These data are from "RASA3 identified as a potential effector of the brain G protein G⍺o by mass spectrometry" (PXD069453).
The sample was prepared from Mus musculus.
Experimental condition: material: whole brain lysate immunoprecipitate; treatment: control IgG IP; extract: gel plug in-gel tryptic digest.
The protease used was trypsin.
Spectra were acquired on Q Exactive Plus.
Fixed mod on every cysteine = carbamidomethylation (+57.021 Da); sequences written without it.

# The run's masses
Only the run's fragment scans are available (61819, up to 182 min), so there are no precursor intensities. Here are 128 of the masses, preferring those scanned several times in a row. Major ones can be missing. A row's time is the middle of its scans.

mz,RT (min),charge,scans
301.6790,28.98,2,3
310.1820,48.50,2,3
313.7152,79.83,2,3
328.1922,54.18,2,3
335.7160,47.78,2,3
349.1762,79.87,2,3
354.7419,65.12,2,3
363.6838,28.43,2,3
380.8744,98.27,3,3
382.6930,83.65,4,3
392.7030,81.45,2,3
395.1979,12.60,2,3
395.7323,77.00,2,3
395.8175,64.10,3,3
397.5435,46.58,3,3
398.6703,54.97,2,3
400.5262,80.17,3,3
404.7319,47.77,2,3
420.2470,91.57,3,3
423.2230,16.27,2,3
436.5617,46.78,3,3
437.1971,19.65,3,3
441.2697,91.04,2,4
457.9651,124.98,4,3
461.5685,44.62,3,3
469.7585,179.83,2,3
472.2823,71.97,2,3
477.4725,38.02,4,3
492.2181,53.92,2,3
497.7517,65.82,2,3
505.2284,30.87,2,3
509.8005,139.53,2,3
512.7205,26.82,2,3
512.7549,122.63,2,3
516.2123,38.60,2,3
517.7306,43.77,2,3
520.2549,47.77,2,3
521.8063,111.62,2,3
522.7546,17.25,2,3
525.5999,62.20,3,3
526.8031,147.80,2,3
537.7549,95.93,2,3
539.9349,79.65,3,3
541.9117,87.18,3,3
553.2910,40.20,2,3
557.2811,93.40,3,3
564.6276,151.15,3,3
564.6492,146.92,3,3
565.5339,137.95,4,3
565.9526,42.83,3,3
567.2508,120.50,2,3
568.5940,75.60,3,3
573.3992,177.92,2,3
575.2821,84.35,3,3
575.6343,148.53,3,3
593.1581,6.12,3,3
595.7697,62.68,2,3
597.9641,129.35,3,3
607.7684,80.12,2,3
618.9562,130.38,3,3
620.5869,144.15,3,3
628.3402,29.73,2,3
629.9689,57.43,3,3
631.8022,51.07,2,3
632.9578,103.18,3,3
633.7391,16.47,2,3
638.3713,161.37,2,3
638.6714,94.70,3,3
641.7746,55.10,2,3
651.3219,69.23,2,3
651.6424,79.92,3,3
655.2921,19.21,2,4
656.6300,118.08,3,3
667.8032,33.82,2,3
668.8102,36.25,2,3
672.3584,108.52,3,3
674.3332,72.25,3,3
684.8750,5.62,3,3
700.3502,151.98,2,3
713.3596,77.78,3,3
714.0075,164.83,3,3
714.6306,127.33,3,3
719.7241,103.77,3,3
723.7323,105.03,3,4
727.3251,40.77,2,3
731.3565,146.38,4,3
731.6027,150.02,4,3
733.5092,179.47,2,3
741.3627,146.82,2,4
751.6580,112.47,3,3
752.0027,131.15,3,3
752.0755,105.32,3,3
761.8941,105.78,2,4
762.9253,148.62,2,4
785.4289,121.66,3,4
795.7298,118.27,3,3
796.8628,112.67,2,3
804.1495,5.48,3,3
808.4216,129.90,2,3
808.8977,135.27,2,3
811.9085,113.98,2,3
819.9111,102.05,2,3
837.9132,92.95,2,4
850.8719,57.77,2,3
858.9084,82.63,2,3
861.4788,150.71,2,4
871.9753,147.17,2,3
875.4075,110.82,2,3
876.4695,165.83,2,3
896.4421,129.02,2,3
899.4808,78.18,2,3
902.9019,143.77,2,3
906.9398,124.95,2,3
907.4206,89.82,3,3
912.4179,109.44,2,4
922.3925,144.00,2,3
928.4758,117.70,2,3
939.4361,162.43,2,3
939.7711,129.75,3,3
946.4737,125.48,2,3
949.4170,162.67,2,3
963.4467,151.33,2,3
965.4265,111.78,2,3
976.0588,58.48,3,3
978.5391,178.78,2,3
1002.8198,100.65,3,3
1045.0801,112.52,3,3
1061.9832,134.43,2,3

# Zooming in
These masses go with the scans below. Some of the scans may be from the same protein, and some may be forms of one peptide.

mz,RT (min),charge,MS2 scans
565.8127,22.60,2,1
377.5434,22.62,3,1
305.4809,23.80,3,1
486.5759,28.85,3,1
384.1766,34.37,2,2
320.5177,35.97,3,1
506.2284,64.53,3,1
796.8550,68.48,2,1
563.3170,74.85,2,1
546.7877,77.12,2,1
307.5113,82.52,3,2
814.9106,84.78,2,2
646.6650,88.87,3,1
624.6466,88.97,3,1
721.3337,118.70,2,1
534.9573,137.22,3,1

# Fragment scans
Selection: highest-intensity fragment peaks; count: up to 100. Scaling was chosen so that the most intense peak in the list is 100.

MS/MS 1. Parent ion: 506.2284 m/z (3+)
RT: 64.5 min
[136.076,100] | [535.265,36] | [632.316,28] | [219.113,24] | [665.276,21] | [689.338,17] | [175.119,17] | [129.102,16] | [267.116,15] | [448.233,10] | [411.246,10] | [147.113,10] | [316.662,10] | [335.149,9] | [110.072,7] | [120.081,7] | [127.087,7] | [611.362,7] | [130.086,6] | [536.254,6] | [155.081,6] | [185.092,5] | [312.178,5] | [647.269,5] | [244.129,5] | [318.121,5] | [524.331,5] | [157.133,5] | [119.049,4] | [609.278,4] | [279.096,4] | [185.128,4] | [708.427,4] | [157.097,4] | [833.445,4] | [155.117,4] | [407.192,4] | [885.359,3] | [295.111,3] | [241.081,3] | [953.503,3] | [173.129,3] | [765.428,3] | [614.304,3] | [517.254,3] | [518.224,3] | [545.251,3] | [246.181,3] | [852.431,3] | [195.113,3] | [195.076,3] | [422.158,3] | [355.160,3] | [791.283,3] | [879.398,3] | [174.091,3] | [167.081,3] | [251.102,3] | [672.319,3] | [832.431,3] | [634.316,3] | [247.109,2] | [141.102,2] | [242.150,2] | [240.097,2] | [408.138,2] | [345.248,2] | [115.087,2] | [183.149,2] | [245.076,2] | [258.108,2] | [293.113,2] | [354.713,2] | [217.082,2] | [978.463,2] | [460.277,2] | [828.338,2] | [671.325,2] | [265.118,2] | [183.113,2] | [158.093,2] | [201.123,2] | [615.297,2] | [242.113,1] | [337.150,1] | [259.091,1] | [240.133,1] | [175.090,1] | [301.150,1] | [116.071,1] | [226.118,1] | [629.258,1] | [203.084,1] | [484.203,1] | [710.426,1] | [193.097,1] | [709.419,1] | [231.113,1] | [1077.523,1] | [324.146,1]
Interpretation: KDYEEYGPSICR, 99%
Interpreted peaks:
  175.119 y1
  335.149 y2
  448.233 y3
  535.265 y4
  632.316 y5
  316.662 y5(2+)
  689.338 y6
  244.129 b2
  407.192 b3
  665.276 b5
  828.338 b6
  885.359 b7
  158.093 y1-NH3
  318.121 y2-NH3
  517.254 y4-H2O
  614.304 y5-H2O
  615.297 y5-NH3
  671.325 y6-H2O
  226.118 b2-H2O
  518.224 b4-H2O
  647.269 b5-H2O
  127.087 internal GP-CO
  155.081 internal GP
  157.097 internal PS-CO
  167.081 internal PS-H2O
  173.129 internal SI-CO
  183.113 internal SI-H2O
  185.092 internal PS
  201.123 internal SI
  241.081 internal EE-H2O
  242.113 internal GPS
  251.102 internal DY-CO
  259.091 internal EE
  265.118 internal YE-CO
  279.096 internal DY
  293.113 internal YE
  408.138 internal DYE
  422.158 internal YEE
  136.076 imm. Y

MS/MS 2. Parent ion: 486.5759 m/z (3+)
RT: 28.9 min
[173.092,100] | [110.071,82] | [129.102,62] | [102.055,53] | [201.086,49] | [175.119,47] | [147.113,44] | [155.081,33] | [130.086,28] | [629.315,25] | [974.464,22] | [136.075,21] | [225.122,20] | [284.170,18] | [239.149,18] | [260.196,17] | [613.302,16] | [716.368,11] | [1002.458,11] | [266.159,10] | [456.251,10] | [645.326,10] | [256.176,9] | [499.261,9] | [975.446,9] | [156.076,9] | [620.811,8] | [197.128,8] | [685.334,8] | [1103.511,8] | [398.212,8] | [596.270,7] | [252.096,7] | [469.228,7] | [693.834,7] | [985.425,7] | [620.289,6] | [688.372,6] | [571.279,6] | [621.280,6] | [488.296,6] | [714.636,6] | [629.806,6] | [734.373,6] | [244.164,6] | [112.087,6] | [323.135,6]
Interpretation: AEVRPYENTNHK, 99%
Interpreted peaks:
  147.113 y1
  284.170 y2
  398.212 y3
  499.261 y4
  613.302 y5
  1002.458 y8
  629.315 y10(2+)
  693.834 y11(2+)
  201.086 b2
  456.251 b4
  716.368 b6
  129.102 y1-H2O
  130.086 y1-NH3
  266.159 y2-H2O
  596.270 y5-NH3
  985.425 y8-NH3
  620.811 y10-NH3(2+)
  173.092 a2
  688.372 a6
  256.176 internal VR
  102.055 imm. E
  110.071 imm. H
  112.087 imm. R-NH3
  136.075 imm. Y

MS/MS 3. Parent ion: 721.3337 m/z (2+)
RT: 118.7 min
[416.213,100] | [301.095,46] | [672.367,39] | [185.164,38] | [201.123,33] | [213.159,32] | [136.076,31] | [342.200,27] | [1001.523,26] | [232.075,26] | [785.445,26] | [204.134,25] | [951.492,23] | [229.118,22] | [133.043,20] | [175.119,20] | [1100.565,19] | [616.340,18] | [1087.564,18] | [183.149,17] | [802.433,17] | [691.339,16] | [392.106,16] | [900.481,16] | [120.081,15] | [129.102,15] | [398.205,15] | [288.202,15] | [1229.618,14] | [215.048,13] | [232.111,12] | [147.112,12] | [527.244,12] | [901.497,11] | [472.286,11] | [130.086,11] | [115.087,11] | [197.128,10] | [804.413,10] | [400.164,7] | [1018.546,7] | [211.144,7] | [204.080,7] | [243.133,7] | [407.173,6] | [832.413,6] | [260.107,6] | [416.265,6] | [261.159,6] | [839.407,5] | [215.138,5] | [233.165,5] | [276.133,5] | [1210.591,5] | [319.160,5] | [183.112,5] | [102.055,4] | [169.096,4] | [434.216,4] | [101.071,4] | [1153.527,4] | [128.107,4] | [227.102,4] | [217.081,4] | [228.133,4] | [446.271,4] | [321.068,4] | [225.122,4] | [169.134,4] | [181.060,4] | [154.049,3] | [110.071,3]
Interpretation: ACCVFIFQPN[Deamidated]GK, 99%
Interpreted peaks:
  147.112 y1
  204.134 y2
  319.160 y3
  416.213 y4
  691.339 y6
  951.492 y8
  1210.591 y10
  232.075 b2
  392.106 b3
  129.102 y1-H2O
  130.086 y1-NH3
  398.205 y4-H2O
  527.244 y5-NH3
  204.080 a2
  407.173 internal CVF
  101.071 imm. Q
  120.081 imm. F
  133.043 imm. C(cam)

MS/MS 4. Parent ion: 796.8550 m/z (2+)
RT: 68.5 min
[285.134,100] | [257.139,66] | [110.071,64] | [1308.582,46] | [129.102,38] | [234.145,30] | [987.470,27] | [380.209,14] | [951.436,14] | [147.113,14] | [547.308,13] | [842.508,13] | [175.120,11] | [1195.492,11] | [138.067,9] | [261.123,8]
Interpretation: HFLEDSSDDAELSK, 90%
Interpreted peaks:
  147.113 y1
  234.145 y2
  547.308 y5
  951.436 y9
  1195.492 y11
  1308.582 y12
  285.134 b2
  129.102 y1-H2O
  380.209 b3-H2O
  257.139 a2
  110.071 imm. H

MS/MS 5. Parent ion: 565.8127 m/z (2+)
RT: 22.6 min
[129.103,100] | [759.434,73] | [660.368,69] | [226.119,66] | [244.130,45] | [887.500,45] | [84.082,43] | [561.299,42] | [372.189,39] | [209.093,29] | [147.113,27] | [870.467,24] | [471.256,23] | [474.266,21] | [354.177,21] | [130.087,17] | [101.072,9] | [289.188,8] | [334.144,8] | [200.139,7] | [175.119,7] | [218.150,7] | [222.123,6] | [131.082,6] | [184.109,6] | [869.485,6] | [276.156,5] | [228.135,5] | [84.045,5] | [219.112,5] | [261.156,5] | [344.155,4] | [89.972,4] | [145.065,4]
Interpretation: DKQVVSGQAAK, 99%
Interpreted peaks:
  147.113 y1
  218.150 y2
  289.188 y3
  474.266 y5
  561.299 y6
  660.368 y7
  759.434 y8
  887.500 y9
  244.130 b2
  372.189 b3
  471.256 b4
  129.103 y1-H2O
  130.087 y1-NH3
  200.139 y2-H2O
  869.485 y9-H2O
  870.467 y9-NH3
  226.119 b2-H2O
  354.177 b3-H2O
  228.135 internal QV
  344.155 internal SGQA
  84.045 imm. Q-NH3
  84.082 imm. K-NH3
  101.072 imm. Q

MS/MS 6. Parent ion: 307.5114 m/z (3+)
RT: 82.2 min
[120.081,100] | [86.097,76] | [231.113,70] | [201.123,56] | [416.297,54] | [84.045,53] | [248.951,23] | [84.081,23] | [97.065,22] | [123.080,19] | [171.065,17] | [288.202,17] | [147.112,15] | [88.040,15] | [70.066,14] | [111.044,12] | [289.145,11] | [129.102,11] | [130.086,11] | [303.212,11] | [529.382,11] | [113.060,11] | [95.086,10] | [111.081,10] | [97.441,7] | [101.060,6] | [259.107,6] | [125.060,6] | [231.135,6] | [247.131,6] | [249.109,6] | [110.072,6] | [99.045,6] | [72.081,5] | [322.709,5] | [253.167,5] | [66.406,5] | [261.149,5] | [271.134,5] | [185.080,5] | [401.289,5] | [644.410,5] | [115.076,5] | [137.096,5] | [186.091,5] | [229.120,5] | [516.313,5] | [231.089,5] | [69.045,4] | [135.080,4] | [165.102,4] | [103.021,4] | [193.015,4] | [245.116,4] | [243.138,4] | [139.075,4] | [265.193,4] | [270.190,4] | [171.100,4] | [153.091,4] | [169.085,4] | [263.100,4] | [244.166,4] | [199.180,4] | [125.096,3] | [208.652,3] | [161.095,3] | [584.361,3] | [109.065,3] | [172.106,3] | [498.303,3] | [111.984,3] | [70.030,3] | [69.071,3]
Interpretation: EFDLLRK, 99%
Interpreted peaks:
  147.112 y1
  303.212 y2
  416.297 y3
  208.652 y3(2+)
  529.382 y4
  265.193 y4(2+)
  644.410 y5
  322.709 y5(2+)
  129.102 y1-H2O
  130.086 y1-NH3
  259.107 b2-H2O
  498.303 internal DLLR
  84.045 imm. E-H2O
  84.081 imm. K-NH3
  86.097 imm. L/I
  88.040 imm. D
  120.081 imm. F

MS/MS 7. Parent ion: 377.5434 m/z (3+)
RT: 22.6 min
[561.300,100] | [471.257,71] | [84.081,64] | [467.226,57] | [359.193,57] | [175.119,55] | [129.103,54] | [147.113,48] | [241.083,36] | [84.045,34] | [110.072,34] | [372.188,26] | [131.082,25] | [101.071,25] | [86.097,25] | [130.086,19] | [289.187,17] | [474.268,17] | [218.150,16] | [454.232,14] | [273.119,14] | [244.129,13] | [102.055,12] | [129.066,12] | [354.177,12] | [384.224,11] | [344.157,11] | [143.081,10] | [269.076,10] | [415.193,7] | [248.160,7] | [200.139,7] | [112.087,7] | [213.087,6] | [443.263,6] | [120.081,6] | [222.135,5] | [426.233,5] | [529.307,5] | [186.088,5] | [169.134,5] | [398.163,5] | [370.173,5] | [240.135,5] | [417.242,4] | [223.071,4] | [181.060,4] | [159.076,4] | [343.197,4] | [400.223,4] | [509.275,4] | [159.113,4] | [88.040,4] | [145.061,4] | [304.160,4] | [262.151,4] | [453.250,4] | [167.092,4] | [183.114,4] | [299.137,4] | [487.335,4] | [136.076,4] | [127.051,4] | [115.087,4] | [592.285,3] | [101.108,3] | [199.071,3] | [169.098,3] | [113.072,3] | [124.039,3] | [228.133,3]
The same neutral mass as scan 5, at another charge and at about the same time. Shared peaks include scan 5's b2, b3, b4, y1, y2, y3, y5 and y6.
Interpretation: DKQVVSGQAAK, 99%
Interpreted peaks:
  147.113 y1
  218.150 y2
  289.187 y3
  417.242 y4
  474.268 y5
  561.300 y6
  244.129 b2
  372.188 b3
  471.257 b4
  129.103 y1-H2O
  130.086 y1-NH3
  200.139 y2-H2O
  400.223 y4-NH3
  354.177 b3-H2O
  453.250 b4-H2O
  454.232 b4-NH3
  88.040 a1
  443.263 a4
  273.119 internal SGQ
  343.197 internal VVSG
  344.157 internal SGQA
  84.045 imm. Q-NH3
  84.081 imm. K-NH3
  101.071 imm. Q
  101.108 imm. K

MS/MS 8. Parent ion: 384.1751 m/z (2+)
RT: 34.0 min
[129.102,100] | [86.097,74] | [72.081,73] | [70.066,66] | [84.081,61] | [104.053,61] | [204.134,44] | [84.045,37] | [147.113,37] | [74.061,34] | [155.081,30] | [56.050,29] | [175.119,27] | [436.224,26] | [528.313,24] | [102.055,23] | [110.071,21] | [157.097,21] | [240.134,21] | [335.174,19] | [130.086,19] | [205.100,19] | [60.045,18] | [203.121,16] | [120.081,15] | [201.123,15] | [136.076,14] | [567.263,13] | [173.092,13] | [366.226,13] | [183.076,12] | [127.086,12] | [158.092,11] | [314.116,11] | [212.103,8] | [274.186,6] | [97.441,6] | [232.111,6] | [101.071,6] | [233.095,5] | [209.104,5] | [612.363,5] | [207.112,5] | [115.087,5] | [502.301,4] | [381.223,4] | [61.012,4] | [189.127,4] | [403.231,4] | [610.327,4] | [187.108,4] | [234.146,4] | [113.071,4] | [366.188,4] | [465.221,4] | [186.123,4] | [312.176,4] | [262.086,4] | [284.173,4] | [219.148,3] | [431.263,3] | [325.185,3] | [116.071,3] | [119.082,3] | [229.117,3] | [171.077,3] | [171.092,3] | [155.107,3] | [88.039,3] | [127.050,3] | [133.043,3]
Interpretation: EAMTMGK, 98%
Interpreted peaks:
  147.113 y1
  204.134 y2
  335.174 y3
  436.224 y4
  567.263 y5
  129.102 y1-H2O
  130.086 y1-NH3
  186.123 y2-H2O
  187.108 y2-NH3
  183.076 b2-H2O
  314.116 b3-H2O
  102.055 a1
  173.092 a2
  74.061 imm. T
  84.045 imm. E-H2O
  84.081 imm. K-NH3
  104.053 imm. M

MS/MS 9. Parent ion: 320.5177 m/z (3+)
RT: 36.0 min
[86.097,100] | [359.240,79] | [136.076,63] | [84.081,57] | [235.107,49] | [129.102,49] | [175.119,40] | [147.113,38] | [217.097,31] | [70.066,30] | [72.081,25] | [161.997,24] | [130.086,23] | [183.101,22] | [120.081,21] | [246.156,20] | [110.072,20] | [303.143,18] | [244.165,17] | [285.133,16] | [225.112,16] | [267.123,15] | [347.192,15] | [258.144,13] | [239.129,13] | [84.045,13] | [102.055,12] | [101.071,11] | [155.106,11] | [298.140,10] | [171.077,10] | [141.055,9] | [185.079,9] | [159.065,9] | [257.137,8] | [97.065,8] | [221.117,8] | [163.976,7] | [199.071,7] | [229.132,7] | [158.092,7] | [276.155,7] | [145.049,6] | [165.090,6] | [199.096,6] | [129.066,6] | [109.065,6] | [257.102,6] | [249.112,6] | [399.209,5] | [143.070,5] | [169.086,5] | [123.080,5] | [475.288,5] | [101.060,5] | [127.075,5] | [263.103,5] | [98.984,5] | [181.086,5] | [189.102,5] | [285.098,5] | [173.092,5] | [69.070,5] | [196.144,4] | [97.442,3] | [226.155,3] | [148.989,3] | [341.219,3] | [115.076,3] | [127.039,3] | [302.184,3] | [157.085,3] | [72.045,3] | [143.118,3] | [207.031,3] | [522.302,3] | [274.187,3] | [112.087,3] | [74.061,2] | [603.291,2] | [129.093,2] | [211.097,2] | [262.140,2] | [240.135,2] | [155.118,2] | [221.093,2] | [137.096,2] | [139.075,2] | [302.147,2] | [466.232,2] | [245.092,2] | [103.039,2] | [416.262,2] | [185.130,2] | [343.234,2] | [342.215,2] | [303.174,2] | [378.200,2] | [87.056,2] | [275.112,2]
Interpretation: KLEEIEAK, 25%; KLEEIAEK, 5%
The order of two neighbouring residues is in doubt.
Interpreted peaks (best match):
  147.113 y1
  74.061 y1(2+)
  347.192 y3
  129.102 y1-H2O
  130.086 y1-NH3
  343.234 a3
  84.045 imm. E-H2O
  84.081 imm. K-NH3
  86.097 imm. L/I
  102.055 imm. E

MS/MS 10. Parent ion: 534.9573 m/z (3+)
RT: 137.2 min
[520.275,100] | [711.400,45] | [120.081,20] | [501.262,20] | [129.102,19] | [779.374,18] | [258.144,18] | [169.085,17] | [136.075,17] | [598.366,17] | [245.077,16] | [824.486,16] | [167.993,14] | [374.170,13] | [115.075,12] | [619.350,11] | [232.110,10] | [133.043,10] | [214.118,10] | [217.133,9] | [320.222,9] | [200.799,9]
Interpretation: SGDKIPLLCVPFEK, 90%
Interpreted peaks:
  520.275 y4
  619.350 y5
  779.374 y6
  501.262 b5
  711.400 b7
  824.486 b8
  129.102 y1-H2O
  258.144 y2-H2O
  374.170 internal PFE
  120.081 imm. F
  133.043 imm. C(cam)

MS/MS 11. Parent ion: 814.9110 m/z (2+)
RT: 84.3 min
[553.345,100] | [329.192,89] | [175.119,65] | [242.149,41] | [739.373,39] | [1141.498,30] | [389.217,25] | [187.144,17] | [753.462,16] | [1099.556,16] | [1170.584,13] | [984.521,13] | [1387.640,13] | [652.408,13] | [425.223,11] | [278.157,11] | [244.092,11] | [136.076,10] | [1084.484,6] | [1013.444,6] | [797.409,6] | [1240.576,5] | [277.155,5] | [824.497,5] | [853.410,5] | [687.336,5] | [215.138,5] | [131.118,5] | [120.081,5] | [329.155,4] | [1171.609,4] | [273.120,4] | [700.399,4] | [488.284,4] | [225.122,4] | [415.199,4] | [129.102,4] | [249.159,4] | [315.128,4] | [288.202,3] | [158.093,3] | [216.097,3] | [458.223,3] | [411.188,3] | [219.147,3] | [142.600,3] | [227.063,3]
Interpretation: TLNEADCATVPPAIR picked at isotope +1, 90%
Interpreted peaks:
  175.119 y1
  288.202 y2
  553.345 y5
  652.408 y6
  753.462 y7
  824.497 y8
  984.521 y9
  1099.556 y10
  1170.584 y11
  215.138 b2
  458.223 b4
  158.093 y1-NH3
  187.144 a2
  216.097 internal NE-CO
  244.092 internal NE
  315.128 internal NEA
Looks chimeric with: IQFVGACNPPTDPGR, 2+, precursor 814.89. Ions: b2 242.149, y3 329.192, b3 389.217, b4 488.284, y7 739.373, y8 853.410, y9 1013.444, y10 1084.484, y11 1141.498, y12 1240.576, y13 1387.640

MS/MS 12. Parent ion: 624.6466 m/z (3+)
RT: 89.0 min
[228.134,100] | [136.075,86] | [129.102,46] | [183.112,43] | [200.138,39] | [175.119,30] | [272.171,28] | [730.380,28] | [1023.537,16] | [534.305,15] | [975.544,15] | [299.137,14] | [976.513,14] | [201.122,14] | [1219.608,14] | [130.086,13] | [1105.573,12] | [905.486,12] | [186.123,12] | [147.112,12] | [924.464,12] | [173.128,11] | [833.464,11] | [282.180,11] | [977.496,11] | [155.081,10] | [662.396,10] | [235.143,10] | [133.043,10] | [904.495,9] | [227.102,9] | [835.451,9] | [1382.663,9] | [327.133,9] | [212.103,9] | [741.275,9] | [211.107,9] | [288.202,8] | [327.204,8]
Interpretation: INVYYNEAT[Formyl]GGKYVPR, 85%
Interpreted peaks:
  175.119 y1
  272.171 y2
  186.123 y3(2+)
  534.305 y4
  662.396 y5
  905.486 y8
  976.513 y9
  1105.573 y10
  1219.608 y11
  1382.663 y12
  228.134 b2
  327.204 b3
  211.107 b2-NH3
  200.138 a2
  299.137 internal YY-CO
  327.133 internal YY
  136.075 imm. Y

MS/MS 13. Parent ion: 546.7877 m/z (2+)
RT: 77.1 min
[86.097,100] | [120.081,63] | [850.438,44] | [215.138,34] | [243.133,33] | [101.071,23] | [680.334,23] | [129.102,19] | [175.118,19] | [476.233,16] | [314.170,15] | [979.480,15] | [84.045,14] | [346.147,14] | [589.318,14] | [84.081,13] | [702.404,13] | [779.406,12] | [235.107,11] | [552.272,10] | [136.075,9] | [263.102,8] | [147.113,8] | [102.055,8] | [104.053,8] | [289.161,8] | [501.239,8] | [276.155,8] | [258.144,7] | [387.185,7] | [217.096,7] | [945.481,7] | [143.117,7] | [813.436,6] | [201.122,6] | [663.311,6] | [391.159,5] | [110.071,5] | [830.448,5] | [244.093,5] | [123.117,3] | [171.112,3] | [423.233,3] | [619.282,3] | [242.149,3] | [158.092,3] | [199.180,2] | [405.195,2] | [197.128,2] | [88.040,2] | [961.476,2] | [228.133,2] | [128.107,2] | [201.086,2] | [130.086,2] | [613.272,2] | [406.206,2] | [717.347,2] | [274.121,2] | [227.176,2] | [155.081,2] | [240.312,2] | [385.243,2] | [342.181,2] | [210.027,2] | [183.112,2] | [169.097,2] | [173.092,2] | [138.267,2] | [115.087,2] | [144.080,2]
Interpretation: IEAVQEFTR, 99%
Interpreted peaks:
  175.118 y1
  423.233 y3
  552.272 y4
  680.334 y5
  779.406 y6
  850.438 y7
  979.480 y8
  243.133 b2
  314.170 b3
  158.092 y1-NH3
  406.206 y3-NH3
  663.311 y5-NH3
  961.476 y8-H2O
  215.138 a2
  143.117 internal AV-CO
  171.112 internal AV
  173.092 internal EA-CO
  201.086 internal EA
  228.133 internal VQ
  84.045 imm. E-H2O
  86.097 imm. L/I
  101.071 imm. Q
  102.055 imm. E
  120.081 imm. F

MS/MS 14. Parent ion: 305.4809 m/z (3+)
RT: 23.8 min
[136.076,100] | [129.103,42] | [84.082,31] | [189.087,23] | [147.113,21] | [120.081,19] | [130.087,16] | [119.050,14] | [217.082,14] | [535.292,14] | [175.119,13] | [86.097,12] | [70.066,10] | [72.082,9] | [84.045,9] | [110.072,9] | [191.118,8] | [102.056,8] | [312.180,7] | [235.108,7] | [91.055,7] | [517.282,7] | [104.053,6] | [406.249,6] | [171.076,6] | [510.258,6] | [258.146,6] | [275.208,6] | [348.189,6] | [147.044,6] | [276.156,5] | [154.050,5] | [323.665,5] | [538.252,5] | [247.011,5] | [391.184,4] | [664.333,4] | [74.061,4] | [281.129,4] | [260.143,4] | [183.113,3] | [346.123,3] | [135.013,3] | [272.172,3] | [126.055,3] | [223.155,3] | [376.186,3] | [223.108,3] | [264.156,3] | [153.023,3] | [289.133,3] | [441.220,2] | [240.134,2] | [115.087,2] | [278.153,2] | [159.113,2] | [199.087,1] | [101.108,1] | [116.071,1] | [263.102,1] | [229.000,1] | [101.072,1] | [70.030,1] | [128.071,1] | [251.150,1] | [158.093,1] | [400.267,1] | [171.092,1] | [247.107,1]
Interpretation: YSEEMKK, 99%
Interpreted peaks:
  147.113 y1
  74.061 y1(2+)
  275.208 y2
  406.249 y3
  535.292 y4
  664.333 y5
  376.186 y6(2+)
  129.103 y1-H2O
  130.087 y1-NH3
  517.282 y4-H2O
  323.665 y5-H2O(2+)
  223.108 a2
  346.123 internal SEE
  84.045 imm. E-H2O
  84.082 imm. K-NH3
  101.108 imm. K
  102.056 imm. E
  104.053 imm. M
  136.076 imm. Y

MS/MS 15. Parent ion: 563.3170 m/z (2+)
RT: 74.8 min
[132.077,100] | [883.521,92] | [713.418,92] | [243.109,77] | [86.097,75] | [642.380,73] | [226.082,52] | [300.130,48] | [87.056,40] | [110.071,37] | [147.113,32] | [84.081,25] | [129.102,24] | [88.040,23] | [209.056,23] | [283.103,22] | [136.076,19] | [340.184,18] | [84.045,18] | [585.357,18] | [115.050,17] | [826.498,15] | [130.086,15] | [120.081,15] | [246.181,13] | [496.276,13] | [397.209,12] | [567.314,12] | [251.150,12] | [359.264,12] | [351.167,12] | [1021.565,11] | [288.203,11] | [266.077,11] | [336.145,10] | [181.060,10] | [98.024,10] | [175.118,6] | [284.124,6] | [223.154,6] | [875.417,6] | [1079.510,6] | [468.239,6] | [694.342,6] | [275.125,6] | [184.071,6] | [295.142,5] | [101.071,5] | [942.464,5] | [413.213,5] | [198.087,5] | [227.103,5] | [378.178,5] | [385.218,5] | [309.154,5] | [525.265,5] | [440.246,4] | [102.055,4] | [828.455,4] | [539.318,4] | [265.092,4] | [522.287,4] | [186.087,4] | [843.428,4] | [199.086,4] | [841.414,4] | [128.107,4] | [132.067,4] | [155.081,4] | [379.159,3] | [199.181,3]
Interpretation: NQGLAGPELVK, 99%
Interpreted peaks:
  147.113 y1
  246.181 y2
  359.264 y3
  585.357 y5
  642.380 y6
  713.418 y7
  826.498 y8
  883.521 y9
  243.109 b2
  300.130 b3
  413.213 b4
  129.102 y1-H2O
  130.086 y1-NH3
  226.082 b2-NH3
  283.103 b3-NH3
  87.056 a1
  385.218 a4
  155.081 internal GP
  186.087 internal QG
  227.103 internal PE
  284.124 internal GPE
  340.184 internal PEL
  397.209 internal GPEL
  84.045 imm. E-H2O
  84.081 imm. K-NH3
  86.097 imm. L/I
  101.071 imm. Q
  102.055 imm. E

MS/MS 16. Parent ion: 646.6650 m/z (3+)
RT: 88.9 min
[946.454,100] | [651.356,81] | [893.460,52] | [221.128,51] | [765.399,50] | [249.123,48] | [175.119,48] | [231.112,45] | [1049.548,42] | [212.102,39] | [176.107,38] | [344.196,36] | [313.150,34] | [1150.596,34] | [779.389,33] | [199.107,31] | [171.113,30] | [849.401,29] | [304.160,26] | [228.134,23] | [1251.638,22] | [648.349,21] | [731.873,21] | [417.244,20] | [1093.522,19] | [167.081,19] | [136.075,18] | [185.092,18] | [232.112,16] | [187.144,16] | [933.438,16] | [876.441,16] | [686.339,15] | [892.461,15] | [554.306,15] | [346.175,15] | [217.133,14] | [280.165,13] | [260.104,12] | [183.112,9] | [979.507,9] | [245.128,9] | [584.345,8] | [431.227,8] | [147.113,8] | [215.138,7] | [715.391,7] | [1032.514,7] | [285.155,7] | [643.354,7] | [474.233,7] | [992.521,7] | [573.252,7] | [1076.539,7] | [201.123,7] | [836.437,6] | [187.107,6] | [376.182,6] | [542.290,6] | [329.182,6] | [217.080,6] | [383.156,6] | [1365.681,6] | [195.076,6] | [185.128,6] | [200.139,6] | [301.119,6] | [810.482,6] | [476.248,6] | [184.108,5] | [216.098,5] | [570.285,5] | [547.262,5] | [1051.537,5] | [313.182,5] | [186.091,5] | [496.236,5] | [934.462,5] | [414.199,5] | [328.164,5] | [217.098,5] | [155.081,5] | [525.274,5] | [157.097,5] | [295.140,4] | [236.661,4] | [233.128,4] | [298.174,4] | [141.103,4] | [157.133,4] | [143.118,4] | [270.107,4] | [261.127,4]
Interpretation: FTLNPNTTGVQNPHIER, 99%
Interpreted peaks:
  175.119 y1
  304.160 y2
  417.244 y3
  554.306 y4
  651.356 y5
  765.399 y6
  893.460 y7
  992.521 y8
  1049.548 y9
  525.274 y9(2+)
  1150.596 y10
  1251.638 y11
  1365.681 y12
  731.873 y13(2+)
  249.123 b2
  476.248 b4
  946.454 b9
  1032.514 y9-NH3
  836.437 y15-H2O(2+)
  231.112 b2-H2O
  344.196 b3-H2O
  221.128 a2
  157.097 internal GV
  184.108 internal NP-CO
  187.144 internal TL-CO
  200.139 internal LN-CO
  212.102 internal NP
  215.138 internal TL
  216.098 internal NT
  228.134 internal LN
  285.155 internal GVQ
  295.140 internal PNT-H2O
  313.150 internal PNT
  329.182 internal TLN
  414.199 internal PNTT
  570.285 internal PNTTGV
Looks chimeric with: TPFPYITCHR, 2+, precursor 646.32. Ions: b2 199.107, b3 346.175, y4 573.252, y5 686.339, y6 849.401, y8 1093.522

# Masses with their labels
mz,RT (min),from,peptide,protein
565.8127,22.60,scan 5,DKQVVSGQAAK,Map6
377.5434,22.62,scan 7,DKQVVSGQAAK,Map6
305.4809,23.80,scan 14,YSEEMKK,Pura
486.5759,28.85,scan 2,AEVRPYENTNHK,Palmd
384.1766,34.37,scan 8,EAMTMGK,Dennd10
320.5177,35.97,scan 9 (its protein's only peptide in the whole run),KLEEIEAK (only a guess),"Ankrd17, if the peptide is right (rests on one peptide)"
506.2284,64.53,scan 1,KDYEEYGPSICR,Actr3b
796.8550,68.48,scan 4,HFLEDSSDDAELSK,Septin4
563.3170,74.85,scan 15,NQGLAGPELVK,Map6
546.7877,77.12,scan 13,IEAVQEFTR,Dennd10
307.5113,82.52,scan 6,EFDLLRK,Kctd6
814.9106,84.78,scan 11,TLNEADCATVPPAIR picked at isotope +1,Sdha
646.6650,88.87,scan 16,FTLNPNTTGVQNPHIER,Map2k4
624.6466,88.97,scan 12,INVYYNEAT[Formyl]GGKYVPR,Tubb4b
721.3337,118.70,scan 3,ACCVFIFQPN[Deamidated]GK,Trim2
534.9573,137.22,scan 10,SGDKIPLLCVPFEK,Trappc9

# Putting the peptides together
- Scans 5, 7 and 15: 2 peptides of Microtubule-associated protein 6 (Map6, Q7TSJ2). These scans cover residues 528-538 and 762-772 of its 906 residues.
- Scans 8 and 13: 2 peptides of DENN domain-containing protein 10 (Dennd10, Q9D8N2). These scans cover residues 190-198 and 268-274 of its 357 residues.